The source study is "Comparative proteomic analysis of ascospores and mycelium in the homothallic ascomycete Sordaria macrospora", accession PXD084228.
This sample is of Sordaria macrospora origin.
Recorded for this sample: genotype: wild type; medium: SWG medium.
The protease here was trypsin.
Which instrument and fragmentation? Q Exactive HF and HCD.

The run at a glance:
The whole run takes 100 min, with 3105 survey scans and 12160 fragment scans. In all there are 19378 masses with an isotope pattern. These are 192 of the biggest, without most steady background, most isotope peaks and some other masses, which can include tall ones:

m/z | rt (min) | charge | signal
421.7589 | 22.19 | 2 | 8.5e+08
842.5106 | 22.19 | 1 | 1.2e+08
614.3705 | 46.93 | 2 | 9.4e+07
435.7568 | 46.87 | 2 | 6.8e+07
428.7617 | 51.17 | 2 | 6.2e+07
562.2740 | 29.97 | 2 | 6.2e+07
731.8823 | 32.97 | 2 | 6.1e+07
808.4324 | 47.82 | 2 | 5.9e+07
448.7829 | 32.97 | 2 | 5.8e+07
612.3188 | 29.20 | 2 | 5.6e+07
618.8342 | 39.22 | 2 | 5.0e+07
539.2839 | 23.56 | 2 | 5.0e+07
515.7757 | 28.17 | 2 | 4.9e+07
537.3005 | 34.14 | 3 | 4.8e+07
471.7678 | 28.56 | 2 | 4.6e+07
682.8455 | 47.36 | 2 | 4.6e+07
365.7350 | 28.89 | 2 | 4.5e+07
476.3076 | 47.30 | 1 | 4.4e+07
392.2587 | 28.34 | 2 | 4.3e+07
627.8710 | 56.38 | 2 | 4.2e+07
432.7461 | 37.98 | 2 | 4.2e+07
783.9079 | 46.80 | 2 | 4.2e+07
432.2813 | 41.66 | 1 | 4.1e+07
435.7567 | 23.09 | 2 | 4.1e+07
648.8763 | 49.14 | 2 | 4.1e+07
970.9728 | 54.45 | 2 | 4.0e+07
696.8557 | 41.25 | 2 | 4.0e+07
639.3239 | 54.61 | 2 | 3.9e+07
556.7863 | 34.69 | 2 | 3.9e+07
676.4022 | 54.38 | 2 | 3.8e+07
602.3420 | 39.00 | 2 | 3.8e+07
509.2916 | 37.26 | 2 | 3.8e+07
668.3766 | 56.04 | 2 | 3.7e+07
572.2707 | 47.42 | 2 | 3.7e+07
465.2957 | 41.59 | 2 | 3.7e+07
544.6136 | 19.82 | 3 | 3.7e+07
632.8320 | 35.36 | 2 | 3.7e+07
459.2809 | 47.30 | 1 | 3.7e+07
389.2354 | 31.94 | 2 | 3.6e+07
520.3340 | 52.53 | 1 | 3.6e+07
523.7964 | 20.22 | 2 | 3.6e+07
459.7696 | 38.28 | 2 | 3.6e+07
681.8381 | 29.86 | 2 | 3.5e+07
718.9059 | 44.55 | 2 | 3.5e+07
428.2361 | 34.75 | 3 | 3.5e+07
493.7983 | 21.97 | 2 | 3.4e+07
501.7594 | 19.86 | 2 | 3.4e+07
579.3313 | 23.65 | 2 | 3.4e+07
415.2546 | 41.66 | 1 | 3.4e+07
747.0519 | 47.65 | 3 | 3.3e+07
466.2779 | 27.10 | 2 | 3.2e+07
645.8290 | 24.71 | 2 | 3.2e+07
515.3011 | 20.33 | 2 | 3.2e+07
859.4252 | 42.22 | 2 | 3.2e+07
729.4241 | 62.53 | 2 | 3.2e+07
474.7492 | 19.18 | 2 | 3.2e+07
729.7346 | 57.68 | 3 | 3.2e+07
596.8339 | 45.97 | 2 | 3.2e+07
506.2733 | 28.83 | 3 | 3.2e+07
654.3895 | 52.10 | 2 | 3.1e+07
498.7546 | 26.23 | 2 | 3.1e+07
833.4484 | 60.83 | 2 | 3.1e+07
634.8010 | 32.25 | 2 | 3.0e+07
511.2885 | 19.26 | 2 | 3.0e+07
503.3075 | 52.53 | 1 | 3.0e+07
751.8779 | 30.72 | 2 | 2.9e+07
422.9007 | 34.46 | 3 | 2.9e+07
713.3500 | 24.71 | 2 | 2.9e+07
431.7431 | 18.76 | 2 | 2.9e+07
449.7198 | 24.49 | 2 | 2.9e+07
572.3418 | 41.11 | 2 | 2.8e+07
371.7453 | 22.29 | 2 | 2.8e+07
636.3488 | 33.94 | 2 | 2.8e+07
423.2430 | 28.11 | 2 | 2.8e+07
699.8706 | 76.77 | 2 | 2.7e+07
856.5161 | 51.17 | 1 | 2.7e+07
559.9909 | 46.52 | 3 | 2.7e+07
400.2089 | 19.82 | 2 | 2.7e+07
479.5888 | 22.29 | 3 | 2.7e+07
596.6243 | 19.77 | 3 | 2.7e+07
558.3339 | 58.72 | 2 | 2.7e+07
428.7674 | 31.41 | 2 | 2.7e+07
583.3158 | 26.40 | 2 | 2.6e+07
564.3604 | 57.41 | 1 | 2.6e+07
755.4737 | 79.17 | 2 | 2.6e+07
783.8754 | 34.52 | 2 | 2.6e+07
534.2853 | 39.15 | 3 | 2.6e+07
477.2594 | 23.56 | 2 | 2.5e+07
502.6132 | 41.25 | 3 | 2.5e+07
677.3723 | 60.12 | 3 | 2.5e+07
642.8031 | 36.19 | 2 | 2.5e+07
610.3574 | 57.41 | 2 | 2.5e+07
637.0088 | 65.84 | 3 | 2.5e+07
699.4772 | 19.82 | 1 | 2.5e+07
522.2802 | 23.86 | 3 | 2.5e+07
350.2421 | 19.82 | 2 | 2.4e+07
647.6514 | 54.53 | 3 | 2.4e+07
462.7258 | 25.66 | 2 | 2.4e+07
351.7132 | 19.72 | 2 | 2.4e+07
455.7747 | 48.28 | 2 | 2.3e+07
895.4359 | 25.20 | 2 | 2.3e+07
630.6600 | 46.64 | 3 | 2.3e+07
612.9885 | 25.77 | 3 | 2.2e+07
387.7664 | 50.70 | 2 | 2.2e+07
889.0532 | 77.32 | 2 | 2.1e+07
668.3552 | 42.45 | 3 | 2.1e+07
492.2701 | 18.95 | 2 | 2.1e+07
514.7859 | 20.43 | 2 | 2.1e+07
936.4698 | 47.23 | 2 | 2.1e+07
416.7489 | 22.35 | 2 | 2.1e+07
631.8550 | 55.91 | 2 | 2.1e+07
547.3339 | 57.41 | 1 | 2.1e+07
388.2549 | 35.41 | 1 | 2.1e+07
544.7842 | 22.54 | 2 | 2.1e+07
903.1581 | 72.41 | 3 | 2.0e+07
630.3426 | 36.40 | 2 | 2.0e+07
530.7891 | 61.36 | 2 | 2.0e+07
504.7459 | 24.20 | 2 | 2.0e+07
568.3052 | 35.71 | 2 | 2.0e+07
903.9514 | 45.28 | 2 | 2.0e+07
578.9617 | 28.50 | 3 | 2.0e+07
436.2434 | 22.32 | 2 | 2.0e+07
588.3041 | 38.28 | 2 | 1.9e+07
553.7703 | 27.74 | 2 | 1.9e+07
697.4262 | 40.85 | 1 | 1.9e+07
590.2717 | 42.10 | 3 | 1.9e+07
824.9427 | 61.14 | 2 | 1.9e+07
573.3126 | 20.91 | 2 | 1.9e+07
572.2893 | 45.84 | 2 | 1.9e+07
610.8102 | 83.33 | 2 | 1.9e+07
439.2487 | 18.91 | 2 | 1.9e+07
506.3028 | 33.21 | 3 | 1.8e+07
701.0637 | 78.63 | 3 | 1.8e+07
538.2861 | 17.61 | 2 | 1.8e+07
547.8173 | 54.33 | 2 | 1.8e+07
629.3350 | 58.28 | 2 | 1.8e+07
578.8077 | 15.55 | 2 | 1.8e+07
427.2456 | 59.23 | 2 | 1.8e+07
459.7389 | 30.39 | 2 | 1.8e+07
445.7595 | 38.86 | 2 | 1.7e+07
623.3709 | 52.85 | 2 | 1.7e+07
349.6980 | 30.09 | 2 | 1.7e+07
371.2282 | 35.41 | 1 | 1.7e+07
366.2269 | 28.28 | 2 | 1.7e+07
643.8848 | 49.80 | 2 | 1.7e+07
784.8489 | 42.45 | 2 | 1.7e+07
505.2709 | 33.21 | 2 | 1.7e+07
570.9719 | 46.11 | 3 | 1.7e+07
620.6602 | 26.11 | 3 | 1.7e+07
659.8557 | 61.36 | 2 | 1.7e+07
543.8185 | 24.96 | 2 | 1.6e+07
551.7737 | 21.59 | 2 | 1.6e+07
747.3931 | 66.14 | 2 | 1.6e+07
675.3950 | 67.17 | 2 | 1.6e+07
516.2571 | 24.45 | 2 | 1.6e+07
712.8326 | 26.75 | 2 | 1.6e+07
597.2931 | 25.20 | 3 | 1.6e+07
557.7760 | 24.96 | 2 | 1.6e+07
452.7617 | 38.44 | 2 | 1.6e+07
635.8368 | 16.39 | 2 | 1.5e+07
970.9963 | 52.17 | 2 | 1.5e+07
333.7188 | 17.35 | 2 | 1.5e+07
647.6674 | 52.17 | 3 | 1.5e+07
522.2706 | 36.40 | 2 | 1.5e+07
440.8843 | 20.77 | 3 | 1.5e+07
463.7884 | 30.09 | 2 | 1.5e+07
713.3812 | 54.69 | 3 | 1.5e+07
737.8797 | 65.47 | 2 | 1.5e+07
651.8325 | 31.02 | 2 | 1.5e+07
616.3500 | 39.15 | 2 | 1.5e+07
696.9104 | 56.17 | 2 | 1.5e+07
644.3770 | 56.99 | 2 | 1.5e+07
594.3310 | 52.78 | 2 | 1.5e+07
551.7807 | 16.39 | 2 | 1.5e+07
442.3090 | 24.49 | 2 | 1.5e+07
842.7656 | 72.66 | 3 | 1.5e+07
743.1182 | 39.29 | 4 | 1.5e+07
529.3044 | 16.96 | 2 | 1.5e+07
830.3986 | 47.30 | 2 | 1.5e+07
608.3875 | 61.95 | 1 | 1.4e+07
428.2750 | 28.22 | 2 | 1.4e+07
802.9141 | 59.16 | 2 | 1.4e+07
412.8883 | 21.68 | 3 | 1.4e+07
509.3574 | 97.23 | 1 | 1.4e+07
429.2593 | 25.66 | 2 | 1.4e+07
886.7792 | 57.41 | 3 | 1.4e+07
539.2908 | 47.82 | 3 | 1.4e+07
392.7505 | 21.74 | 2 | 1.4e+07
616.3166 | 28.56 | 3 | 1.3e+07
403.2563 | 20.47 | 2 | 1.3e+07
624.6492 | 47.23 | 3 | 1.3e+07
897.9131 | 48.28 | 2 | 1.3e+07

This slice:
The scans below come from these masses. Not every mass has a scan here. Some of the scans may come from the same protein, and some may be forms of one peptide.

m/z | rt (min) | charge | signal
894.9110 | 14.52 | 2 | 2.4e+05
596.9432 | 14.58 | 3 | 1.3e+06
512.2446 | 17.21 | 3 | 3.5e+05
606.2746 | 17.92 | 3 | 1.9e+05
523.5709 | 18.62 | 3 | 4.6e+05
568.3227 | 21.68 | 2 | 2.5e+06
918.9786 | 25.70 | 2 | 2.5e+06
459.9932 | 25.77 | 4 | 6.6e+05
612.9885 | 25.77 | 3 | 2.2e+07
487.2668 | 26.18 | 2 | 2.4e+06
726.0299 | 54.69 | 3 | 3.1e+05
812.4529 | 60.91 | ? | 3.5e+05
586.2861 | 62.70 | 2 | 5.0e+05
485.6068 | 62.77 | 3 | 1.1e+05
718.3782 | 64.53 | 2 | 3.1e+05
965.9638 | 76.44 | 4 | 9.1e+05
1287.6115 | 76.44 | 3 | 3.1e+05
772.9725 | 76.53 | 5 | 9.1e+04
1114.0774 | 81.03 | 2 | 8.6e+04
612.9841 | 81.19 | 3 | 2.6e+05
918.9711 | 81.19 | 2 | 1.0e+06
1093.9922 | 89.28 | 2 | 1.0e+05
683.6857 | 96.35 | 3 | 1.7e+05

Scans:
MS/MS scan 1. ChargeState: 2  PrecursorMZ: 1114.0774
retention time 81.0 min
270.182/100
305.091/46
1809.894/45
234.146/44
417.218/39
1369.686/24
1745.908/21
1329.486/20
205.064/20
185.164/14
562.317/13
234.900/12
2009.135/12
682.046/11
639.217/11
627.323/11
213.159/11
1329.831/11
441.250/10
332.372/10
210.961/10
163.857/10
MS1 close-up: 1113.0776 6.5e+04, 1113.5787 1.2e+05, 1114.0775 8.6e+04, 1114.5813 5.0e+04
Candidate: unidentified

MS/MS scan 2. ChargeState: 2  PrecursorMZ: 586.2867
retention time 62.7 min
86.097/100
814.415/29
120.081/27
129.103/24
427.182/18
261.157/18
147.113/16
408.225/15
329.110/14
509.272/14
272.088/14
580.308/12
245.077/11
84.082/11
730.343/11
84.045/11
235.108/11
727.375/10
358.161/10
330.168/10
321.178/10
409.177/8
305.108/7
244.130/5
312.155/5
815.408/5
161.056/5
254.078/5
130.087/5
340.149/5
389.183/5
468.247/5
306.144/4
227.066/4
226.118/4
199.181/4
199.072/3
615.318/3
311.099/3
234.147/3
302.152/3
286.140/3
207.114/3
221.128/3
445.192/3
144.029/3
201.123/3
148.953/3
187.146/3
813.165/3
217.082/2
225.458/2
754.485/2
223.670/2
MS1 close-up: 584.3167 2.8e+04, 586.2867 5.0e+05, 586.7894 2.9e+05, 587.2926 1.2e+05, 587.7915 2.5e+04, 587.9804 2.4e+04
Candidate: (+27.99)-DTLSFATFNK
Confidence: 85%
Could also be: something unlisted, 15%
Source protein: Uncharacterized protein (SMACR_01351, A0A8S8ZR45)
Annotation: y1 at 147.113 | y2 at 261.157 | y3 at 408.225 | y4 at 509.272 | y5 at 580.308 | y6 at 727.375 | y7 at 814.415 | b1 at 144.029 | b2 at 245.077 | b3 at 358.161 | b4 at 445.192 | y1-H2O at 129.103 | y1-NH3 at 130.087 | y2-NH3 at 244.130 | b2-H2O at 227.066 | b3-H2O at 340.149 | b4-H2O at 427.182 | a2 at 217.082 | a3 at 330.168 | internal LS at 201.123 | internal SF-CO at 207.114 | internal SF at 235.108 | internal SFA at 306.144 | immonium K-NH3 at 84.082 | immonium L/I at 86.097 | immonium F at 120.081

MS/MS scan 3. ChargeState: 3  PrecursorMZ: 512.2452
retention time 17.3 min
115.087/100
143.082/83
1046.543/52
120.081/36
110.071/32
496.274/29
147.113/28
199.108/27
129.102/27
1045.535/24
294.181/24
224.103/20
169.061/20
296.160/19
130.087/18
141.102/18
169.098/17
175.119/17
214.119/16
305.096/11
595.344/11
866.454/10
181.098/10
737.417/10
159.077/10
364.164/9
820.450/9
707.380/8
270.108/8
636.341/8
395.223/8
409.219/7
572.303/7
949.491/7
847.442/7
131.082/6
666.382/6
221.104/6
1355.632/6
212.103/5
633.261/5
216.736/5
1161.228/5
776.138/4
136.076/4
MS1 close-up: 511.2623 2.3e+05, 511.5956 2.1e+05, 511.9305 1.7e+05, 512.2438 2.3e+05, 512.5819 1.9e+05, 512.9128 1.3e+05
Candidate: EGTPEHM(+15.99)AAVTTFK
Confidence: 99%
Could also be: -
Source protein: Hemerythrin-like domain-containing protein (SMACR_01557, A0A8S8ZWT3)
Annotation: y1 at 147.113 | y2 at 294.181 | y3 at 395.223 | y4 at 496.274 | y5 at 595.344 | y6 at 666.382 | y7 at 737.417 | y1-H2O at 129.102 | y1-NH3 at 130.087 | y8-CH4SO at 820.450 | y8-H2O at 866.454 | b2-H2O at 169.061 | b3-H2O at 270.108 | b6-H2O at 633.261 | a2 at 159.077 | internal PEH at 364.164 | immonium H at 110.071 | immonium F at 120.081

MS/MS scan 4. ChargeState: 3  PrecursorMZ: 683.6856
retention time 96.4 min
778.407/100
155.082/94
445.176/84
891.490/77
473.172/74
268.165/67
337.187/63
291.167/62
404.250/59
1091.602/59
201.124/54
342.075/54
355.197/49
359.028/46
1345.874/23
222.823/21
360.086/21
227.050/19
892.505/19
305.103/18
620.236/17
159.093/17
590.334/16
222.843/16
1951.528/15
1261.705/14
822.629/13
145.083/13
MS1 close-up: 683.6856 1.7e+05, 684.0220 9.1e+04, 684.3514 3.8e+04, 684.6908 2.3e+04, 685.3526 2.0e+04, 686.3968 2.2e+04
Candidate: C(+39.99)TDIFAPGLSILSTWIGSK
Confidence: 75%
Could also be: something unlisted, 25%
Source protein: Uncharacterized protein (SMACR_01351, A0A8S8ZR45), if the peptide is right
Annotation: y3 at 291.167 | y4 at 404.250 | y5 at 590.334 | y7 at 778.407 | y8 at 891.490 | y10 at 1091.602 | y12 at 1261.705 | b3 at 360.086 | b4 at 473.172 | b5 at 620.236 | y6-H2O 2+ at 337.187 | b2-H2O at 227.050 | b3-H2O at 342.075 | a4 at 445.176 | internal PG at 155.082 | internal LS at 201.124 | internal PGL at 268.165 | internal PGLS at 355.197 | immonium W at 159.093

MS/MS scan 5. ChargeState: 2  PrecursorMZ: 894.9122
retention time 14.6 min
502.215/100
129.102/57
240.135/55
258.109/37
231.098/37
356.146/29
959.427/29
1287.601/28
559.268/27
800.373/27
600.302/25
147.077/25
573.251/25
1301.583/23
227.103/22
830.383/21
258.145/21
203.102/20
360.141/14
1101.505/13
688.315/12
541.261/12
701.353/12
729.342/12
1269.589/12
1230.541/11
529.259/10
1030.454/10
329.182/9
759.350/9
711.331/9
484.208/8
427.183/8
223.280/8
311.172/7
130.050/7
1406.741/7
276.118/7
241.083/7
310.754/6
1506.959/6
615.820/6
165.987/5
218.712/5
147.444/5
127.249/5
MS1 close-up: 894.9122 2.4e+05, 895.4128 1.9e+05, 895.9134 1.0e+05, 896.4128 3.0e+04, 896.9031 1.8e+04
Candidate: TEEKAEAAEEKAPEEQ
Confidence: 99%
Could also be: -
Source protein: 14-3-3 domain-containing protein (SMACR_04577, A0A8S9A2I6)
Annotation: y1 at 147.077 | y2 at 276.118 | y4 at 502.215 | y5 at 573.251 | y6 at 701.353 | y9 at 1030.454 | y10 at 1101.505 | y11 at 1230.541 | y12 at 1301.583 | b2 at 231.098 | b3 at 360.141 | b5 at 559.268 | b6 at 688.315 | b7 at 759.350 | b8 at 830.383 | b9 at 959.427 | b12 at 1287.601 | y1-NH3 at 130.050 | y2-H2O at 258.109 | y4-H2O at 484.208 | b5-H2O at 541.261 | b12-H2O at 1269.589 | a2 at 203.102 | internal PE at 227.103 | internal EK-H2O at 240.135 | internal EK at 258.145 | internal EKA-H2O at 311.172 | internal EKA at 329.182 | internal PEE at 356.146 | internal APEE at 427.183

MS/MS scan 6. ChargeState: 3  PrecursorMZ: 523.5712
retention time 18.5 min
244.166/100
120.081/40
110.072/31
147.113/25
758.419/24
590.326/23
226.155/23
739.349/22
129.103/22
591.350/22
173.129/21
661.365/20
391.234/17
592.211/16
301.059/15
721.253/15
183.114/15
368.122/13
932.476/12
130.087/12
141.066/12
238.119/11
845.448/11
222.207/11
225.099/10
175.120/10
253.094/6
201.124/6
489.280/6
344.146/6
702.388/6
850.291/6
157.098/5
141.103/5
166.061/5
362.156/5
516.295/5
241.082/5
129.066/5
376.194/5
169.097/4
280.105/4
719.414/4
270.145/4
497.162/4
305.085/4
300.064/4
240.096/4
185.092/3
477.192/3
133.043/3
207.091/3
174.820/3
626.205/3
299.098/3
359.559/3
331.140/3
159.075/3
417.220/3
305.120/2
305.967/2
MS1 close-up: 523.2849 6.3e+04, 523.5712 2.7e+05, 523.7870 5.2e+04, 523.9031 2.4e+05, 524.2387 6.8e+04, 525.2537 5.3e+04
Candidate: SHHDDEEQSLFPK
Confidence: 99%
Could also be: -
Source protein: Hemerythrin-like domain-containing protein (SMACR_01557, A0A8S8ZWT3)
Annotation: y1 at 147.113 | y2 at 244.166 | y3 at 391.234 | y5 at 591.350 | y6 at 719.414 | b2 at 225.099 | b3 at 362.156 | b4 at 477.192 | b5 at 592.211 | b6 at 721.253 | b7 at 850.291 | y1-H2O at 129.103 | y1-NH3 at 130.087 | y2-H2O at 226.155 | y6-NH3 at 702.388 | b2-H2O at 207.091 | b3-H2O at 344.146 | internal SL-CO at 173.129 | internal SL-H2O at 183.114 | internal SL at 201.124 | internal HD at 253.094 | internal HDD at 368.122 | internal HDDE at 497.162 | immonium H at 110.072 | immonium F at 120.081

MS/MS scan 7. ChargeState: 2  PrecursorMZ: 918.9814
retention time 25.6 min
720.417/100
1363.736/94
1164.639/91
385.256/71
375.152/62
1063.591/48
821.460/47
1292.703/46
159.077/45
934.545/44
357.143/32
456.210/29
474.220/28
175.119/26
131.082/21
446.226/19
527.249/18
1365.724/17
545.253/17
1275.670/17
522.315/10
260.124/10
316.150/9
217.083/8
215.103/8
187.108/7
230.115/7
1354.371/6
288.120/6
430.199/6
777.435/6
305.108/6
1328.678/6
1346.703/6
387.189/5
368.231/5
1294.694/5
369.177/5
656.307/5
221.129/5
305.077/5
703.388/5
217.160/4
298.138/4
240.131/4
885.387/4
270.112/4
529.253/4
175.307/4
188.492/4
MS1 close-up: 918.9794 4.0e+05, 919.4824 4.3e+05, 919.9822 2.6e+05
Candidate: SATDVAQTELTPTHPIR
Confidence: 99%
Could also be: -
Source protein: 14-3-3 domain-containing protein (SMACR_04577, A0A8S9A2I6)
Annotation: y1 at 175.119 | y3 at 385.256 | y4 at 522.315 | y6 at 720.417 | y7 at 821.460 | y8 at 934.545 | y9 at 1063.591 | y10 at 1164.639 | y11 at 1292.703 | y12 at 1363.736 | b2 at 159.077 | b3 at 260.124 | b4 at 375.152 | b5 at 474.220 | b6 at 545.253 | y3-NH3 at 368.231 | y6-NH3 at 703.388 | y11-NH3 at 1275.670 | y12-NH3 at 1346.703 | b4-H2O at 357.143 | b5-H2O at 456.210 | b6-H2O at 527.249 | a2 at 131.082 | a5 at 446.226 | internal DV-CO at 187.108 | internal DV at 215.103 | internal TD at 217.083 | internal QT at 230.115 | internal ATD at 288.120 | internal TDV-H2O at 298.138 | internal TDV at 316.150 | internal ATDV at 387.189

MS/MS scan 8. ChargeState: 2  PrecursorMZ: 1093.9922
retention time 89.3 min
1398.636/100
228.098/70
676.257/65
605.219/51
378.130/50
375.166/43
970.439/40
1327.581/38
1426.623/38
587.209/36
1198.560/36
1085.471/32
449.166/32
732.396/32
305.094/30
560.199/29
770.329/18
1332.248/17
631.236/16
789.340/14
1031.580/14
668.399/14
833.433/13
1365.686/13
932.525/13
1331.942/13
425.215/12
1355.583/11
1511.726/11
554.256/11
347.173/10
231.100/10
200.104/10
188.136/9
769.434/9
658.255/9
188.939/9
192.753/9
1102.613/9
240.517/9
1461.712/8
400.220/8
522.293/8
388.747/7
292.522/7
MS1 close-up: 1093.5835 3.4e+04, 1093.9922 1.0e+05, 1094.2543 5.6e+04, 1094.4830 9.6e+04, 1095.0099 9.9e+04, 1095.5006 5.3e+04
Candidate: (+27.99)-QAFDDAIAELDSLSEESYR
Confidence: 90%
Could also be: -
Source protein: 14-3-3 domain-containing protein (SMACR_04577, A0A8S9A2I6)
Annotation: y3 at 425.215 | y4 at 554.256 | y6 at 770.329 | y8 at 970.439 | y9 at 1085.471 | y10 at 1198.560 | y12 at 1398.636 | y13 at 1511.726 | b2 at 228.098 | b3 at 375.166 | b5 at 605.219 | b6 at 676.257 | b7 at 789.340 | b5-H2O at 587.209 | a2 at 200.104 | a3 at 347.173 | internal FDD at 378.130 | internal AFDD at 449.166

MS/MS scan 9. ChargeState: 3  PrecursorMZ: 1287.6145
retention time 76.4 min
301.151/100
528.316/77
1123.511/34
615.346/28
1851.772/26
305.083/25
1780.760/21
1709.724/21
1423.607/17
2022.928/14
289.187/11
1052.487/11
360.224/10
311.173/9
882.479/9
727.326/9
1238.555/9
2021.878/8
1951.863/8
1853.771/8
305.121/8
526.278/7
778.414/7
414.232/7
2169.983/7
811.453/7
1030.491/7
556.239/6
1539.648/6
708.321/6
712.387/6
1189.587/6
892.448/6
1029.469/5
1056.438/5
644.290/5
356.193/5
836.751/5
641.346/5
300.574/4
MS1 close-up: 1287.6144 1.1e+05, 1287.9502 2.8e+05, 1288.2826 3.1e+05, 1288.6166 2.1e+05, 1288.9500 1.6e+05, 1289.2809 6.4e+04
Candidate: TQALDDTVNAAVSVGIHFAVAAGNDNADAC(+57.02)NYSPAAAAK
Confidence: 90%
Could also be: -
Source protein: Uncharacterized protein (SMACR_01351, A0A8S8ZR45)
Annotation: y3 at 289.187 | y4 at 360.224 | y6 at 528.316 | y7 at 615.346 | y8 at 778.414 | y9 at 892.448 | y10 at 1052.487 | y11 at 1123.511 | y12 at 1238.555 | y14 at 1423.607 | y17 at 1709.724 | y18 at 1780.760 | y19 at 1851.772 | y21 at 2021.878 | b3 at 301.151 | b4 at 414.232 | b6 at 644.290 | b10 at 1029.469 | b7-H2O at 727.326 | internal PAAA at 311.173 | internal VNAA at 356.193

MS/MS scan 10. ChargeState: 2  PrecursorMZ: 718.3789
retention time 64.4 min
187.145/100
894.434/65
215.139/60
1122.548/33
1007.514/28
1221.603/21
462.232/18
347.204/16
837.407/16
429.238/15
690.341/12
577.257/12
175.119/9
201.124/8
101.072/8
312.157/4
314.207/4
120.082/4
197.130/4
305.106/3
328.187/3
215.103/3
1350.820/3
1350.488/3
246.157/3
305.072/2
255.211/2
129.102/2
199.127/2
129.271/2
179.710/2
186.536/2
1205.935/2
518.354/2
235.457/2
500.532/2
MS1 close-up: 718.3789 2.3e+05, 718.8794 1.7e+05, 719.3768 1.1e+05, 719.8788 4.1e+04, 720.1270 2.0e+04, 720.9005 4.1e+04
Candidate: TLVDIGFLDDTAR
Confidence: 99%
Could also be: -
Source protein: Saccharopine dehydrogenase [NADP(+), L-glutamate-forming] (SMACR_02595, A0A8S9A061)
Annotation: y1 at 175.119 | y2 at 246.157 | y3 at 347.204 | y4 at 462.232 | y5 at 577.257 | y6 at 690.341 | y7 at 837.407 | y8 at 894.434 | y9 at 1007.514 | y10 at 1122.548 | y11 at 1221.603 | b2 at 215.139 | b3 at 314.207 | b4 at 429.238 | b2-H2O at 197.130 | a2 at 187.145 | internal VD at 215.103 | internal LVD at 328.187 | immonium F at 120.082

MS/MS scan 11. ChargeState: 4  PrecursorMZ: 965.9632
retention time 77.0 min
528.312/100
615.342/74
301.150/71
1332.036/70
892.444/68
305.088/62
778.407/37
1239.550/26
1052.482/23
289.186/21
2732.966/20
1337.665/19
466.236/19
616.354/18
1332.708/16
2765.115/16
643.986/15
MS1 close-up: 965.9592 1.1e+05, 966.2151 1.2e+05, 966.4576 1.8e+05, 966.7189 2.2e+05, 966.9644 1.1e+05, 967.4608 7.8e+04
The same neutral mass as scan 9, at another charge. The peaks in common include scan 9's b3, y3, y6, y7, y8, y9 and y10.
Candidate: TQALDDTVNAAVSVGIHFAVAAGNDNADAC(+57.02)NYSPAAAAK
Confidence: 60%
Could also be: something unlisted, 40%
Source protein: Uncharacterized protein (SMACR_01351, A0A8S8ZR45), if the peptide is right
Annotation: y3 at 289.186 | y6 at 528.312 | y7 at 615.342 | y8 at 778.407 | y9 at 892.444 | y10 at 1052.482 | b3 at 301.150

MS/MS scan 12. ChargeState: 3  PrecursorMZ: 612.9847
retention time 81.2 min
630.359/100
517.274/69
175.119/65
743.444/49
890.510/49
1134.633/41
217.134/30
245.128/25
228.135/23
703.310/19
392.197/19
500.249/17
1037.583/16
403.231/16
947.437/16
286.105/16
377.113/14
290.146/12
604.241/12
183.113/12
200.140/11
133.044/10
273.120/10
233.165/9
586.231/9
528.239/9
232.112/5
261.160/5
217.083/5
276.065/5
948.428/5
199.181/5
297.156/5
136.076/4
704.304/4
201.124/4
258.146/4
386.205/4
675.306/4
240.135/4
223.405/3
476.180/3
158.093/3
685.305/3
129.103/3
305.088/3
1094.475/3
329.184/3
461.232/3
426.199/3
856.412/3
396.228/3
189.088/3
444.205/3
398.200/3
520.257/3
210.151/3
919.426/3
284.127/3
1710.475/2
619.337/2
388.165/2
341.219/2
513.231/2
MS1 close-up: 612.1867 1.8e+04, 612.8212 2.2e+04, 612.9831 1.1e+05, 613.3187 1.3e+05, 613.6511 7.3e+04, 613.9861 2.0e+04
Candidate: AGVTDC(+57.02)VPFFLLNLDR
Confidence: 99%
Could also be: -
Source protein: Hemerythrin-like domain-containing protein (SMACR_01557, A0A8S8ZWT3)
Annotation: y1 at 175.119 | y2 at 290.146 | y3 at 403.231 | y4 at 517.274 | y5 at 630.359 | y6 at 743.444 | y7 at 890.510 | y8 at 1037.583 | y9 at 1134.633 | b3 at 228.135 | b4 at 329.184 | b5 at 444.205 | b6 at 604.241 | b7 at 703.310 | b9 at 947.437 | y1-NH3 at 158.093 | y2-NH3 at 273.120 | y3-NH3 at 386.205 | y4-NH3 at 500.249 | b5-H2O at 426.199 | b6-H2O at 586.231 | b7-H2O at 685.305 | a3 at 200.140 | internal VT-H2O at 183.113 | internal TD-CO at 189.088 | internal VT at 201.124 | internal TD at 217.083 | internal PF-CO at 217.134 | internal FL-CO at 233.165 | internal GVT-H2O at 240.135 | internal PF at 245.128 | internal GVT at 258.146 | internal FL at 261.160 | internal DC(+57.02) at 276.065 | internal LLN at 341.219 | internal TDC(+57.02) at 377.113 | internal PFF at 392.197 | internal VTDC(+57.02) at 476.180 | immonium C(cam) at 133.044

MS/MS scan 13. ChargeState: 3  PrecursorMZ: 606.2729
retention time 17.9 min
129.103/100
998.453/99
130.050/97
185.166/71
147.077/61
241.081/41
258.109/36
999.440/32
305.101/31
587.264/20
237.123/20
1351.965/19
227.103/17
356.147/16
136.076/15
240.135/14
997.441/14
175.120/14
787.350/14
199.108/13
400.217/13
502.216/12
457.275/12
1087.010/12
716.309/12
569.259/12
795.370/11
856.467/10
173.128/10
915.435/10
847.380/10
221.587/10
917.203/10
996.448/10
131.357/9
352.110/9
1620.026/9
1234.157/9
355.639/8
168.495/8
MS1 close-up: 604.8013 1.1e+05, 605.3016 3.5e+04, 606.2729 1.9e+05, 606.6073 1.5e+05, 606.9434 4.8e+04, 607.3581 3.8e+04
Candidate: (+27.99)-TEEKAEAAEEKAPEEQ
Confidence: 40%
Could also be: something unlisted, 60%
Source protein: 14-3-3 domain-containing protein (SMACR_04577, A0A8S9A2I6), if the peptide is right
Annotation: y1 at 147.077 | y4 at 502.216 | b1 at 130.050 | b5 at 587.264 | b6 at 716.309 | b7 at 787.350 | y2-H2O at 258.109 | b2-H2O at 241.081 | b5-H2O at 569.259 | internal PEE at 356.147

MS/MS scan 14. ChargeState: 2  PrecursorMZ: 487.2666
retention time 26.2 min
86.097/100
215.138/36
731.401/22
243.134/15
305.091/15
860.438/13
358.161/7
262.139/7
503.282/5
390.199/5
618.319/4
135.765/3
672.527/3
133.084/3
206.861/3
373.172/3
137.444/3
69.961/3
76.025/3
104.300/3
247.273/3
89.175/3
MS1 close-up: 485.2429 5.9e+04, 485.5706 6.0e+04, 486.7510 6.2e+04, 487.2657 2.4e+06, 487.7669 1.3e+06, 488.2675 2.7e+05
Candidate: IEDLLQDK
Confidence: 99%
Could also be: -
Source protein: Hemerythrin-like domain-containing protein (SMACR_01557, A0A8S8ZWT3)
Annotation: y2 at 262.139 | y3 at 390.199 | y4 at 503.282 | y6 at 731.401 | y7 at 860.438 | b2 at 243.134 | b3 at 358.161 | y3-NH3 at 373.172 | a2 at 215.138 | immonium L/I at 86.097

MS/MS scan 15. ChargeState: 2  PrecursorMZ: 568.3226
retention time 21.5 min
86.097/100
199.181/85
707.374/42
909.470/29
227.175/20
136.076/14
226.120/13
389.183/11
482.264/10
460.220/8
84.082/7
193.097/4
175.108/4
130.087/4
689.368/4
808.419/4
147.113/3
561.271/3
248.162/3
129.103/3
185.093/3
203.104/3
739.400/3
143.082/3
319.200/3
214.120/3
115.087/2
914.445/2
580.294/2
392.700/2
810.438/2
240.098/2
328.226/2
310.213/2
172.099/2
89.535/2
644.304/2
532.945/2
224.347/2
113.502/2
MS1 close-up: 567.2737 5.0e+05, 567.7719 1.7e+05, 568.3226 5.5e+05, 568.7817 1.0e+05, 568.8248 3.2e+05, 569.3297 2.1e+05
Candidate: LITTPQYATK
Confidence: 99%
Could also be: -
Source protein: Hemerythrin-like domain-containing protein (SMACR_01557, A0A8S8ZWT3)
Annotation: y1 at 147.113 | y2 at 248.162 | y3 at 319.200 | y4 at 482.264 | y6 at 707.374 | y7 at 808.419 | y8 at 909.470 | b2 at 227.175 | b3 at 328.226 | y1-H2O at 129.103 | y1-NH3 at 130.087 | y6-H2O at 689.368 | b3-H2O at 310.213 | a2 at 199.181 | internal TT-CO at 175.108 | internal TT-H2O at 185.093 | internal TT at 203.104 | internal PQ at 226.120 | internal PQY at 389.183 | internal PQYA at 460.220 | internal PQYAT at 561.271 | immonium K-NH3 at 84.082 | immonium L/I at 86.097 | immonium Y at 136.076

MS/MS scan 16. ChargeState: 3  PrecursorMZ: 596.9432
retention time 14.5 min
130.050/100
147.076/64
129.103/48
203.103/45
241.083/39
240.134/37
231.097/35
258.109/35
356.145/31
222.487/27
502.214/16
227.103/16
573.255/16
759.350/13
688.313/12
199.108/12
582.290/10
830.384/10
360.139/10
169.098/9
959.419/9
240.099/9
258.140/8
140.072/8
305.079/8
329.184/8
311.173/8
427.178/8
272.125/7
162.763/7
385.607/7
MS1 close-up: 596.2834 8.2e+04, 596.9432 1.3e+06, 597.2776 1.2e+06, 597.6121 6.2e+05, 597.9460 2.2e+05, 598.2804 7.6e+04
Same neutral mass as scan 5, at another charge and at about the same time. The peaks in common include scan 5's b2, b3, b6, b7, b8, y1, y4 and y5.
Candidate: TEEKAEAAEEKAPEEQ
Confidence: 99%
Could also be: -
Source protein: 14-3-3 domain-containing protein (SMACR_04577, A0A8S9A2I6)
Annotation: y1 at 147.076 | y4 at 502.214 | y5 at 573.255 | b2 at 231.097 | b3 at 360.139 | b6 at 688.313 | b7 at 759.350 | b8 at 830.384 | y1-NH3 at 130.050 | y2-H2O at 258.109 | a2 at 203.103 | internal AP at 169.098 | internal PE-CO at 199.108 | internal PE at 227.103 | internal AEA at 272.125 | internal EKA-H2O at 311.173 | internal EKA at 329.184 | internal PEE at 356.145 | internal APEE at 427.178

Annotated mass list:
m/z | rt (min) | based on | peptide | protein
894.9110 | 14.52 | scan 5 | TEEKAEAAEEKAPEEQ | 14-3-3 domain-containing protein (A0A8S9A2I6)
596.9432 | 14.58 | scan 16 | TEEKAEAAEEKAPEEQ | 14-3-3 domain-containing protein (A0A8S9A2I6)
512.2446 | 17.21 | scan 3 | EGTPEHM(+15.99)AAVTTFK | Hemerythrin-like domain-containing protein (A0A8S8ZWT3)
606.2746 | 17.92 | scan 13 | (+27.99)-TEEKAEAAEEKAPEEQ (only a guess) | 14-3-3 domain-containing protein (A0A8S9A2I6), if the peptide is right
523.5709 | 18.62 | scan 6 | SHHDDEEQSLFPK | Hemerythrin-like domain-containing protein (A0A8S8ZWT3)
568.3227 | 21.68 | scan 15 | LITTPQYATK | Hemerythrin-like domain-containing protein (A0A8S8ZWT3)
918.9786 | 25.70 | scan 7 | SATDVAQTELTPTHPIR | 14-3-3 domain-containing protein (A0A8S9A2I6)
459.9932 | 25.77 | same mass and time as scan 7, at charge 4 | SATDVAQTELTPTHPIR | 14-3-3 domain-containing protein (A0A8S9A2I6)
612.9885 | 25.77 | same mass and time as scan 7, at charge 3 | SATDVAQTELTPTHPIR | 14-3-3 domain-containing protein (A0A8S9A2I6)
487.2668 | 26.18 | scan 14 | IEDLLQDK | Hemerythrin-like domain-containing protein (A0A8S8ZWT3)
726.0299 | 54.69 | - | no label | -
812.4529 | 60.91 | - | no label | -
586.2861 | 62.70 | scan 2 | (+27.99)-DTLSFATFNK | Uncharacterized protein (A0A8S8ZR45)
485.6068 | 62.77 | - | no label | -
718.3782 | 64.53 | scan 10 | TLVDIGFLDDTAR | Saccharopine dehydrogenase [NADP(+), L-glutamate-forming] (A0A8S9A061)
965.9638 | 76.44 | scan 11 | TQALDDTVNAAVSVGIHFAVAAGNDNADAC(+57.02)NYSPAAAAK (uncertain) | Uncharacterized protein (A0A8S8ZR45), if the peptide is right
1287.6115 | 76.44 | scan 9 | TQALDDTVNAAVSVGIHFAVAAGNDNADAC(+57.02)NYSPAAAAK | Uncharacterized protein (A0A8S8ZR45)
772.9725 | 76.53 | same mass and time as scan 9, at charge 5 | TQALDDTVNAAVSVGIHFAVAAGNDNADAC(+57.02)NYSPAAAAK | Uncharacterized protein (A0A8S8ZR45)
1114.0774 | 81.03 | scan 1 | no label | -
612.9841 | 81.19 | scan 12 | AGVTDC(+57.02)VPFFLLNLDR | Hemerythrin-like domain-containing protein (A0A8S8ZWT3)
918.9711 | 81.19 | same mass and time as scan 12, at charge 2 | AGVTDC(+57.02)VPFFLLNLDR | Hemerythrin-like domain-containing protein (A0A8S8ZWT3)
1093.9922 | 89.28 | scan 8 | (+27.99)-QAFDDAIAELDSLSEESYR | 14-3-3 domain-containing protein (A0A8S9A2I6)
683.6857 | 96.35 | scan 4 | C(+39.99)TDIFAPGLSILSTWIGSK (uncertain) | Uncharacterized protein (A0A8S8ZR45), if the peptide is right

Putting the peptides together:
- Scans 2 and 9: 2 peptides of Uncharacterized protein (SMACR_01351, A0A8S8ZR45). These scans cover residues 164-173 and 300-338 of its 532 residues. Scans 4 and 11 may belong here too.
- Scans 3, 6, 12, 14 and 15: 5 peptides of Hemerythrin-like domain-containing protein (SMACR_01557, A0A8S8ZWT3). These scans cover residues 52-61, 115-135, 207-220 and 230-245 of its 301 residues.
- Scans 5, 7, 8 and 16: 3 peptides of 14-3-3 domain-containing protein (SMACR_04577, A0A8S9A2I6). These scans cover residues 134-150, 177-195 and 232-247 of its 247 residues. Scan 13 may belong here too.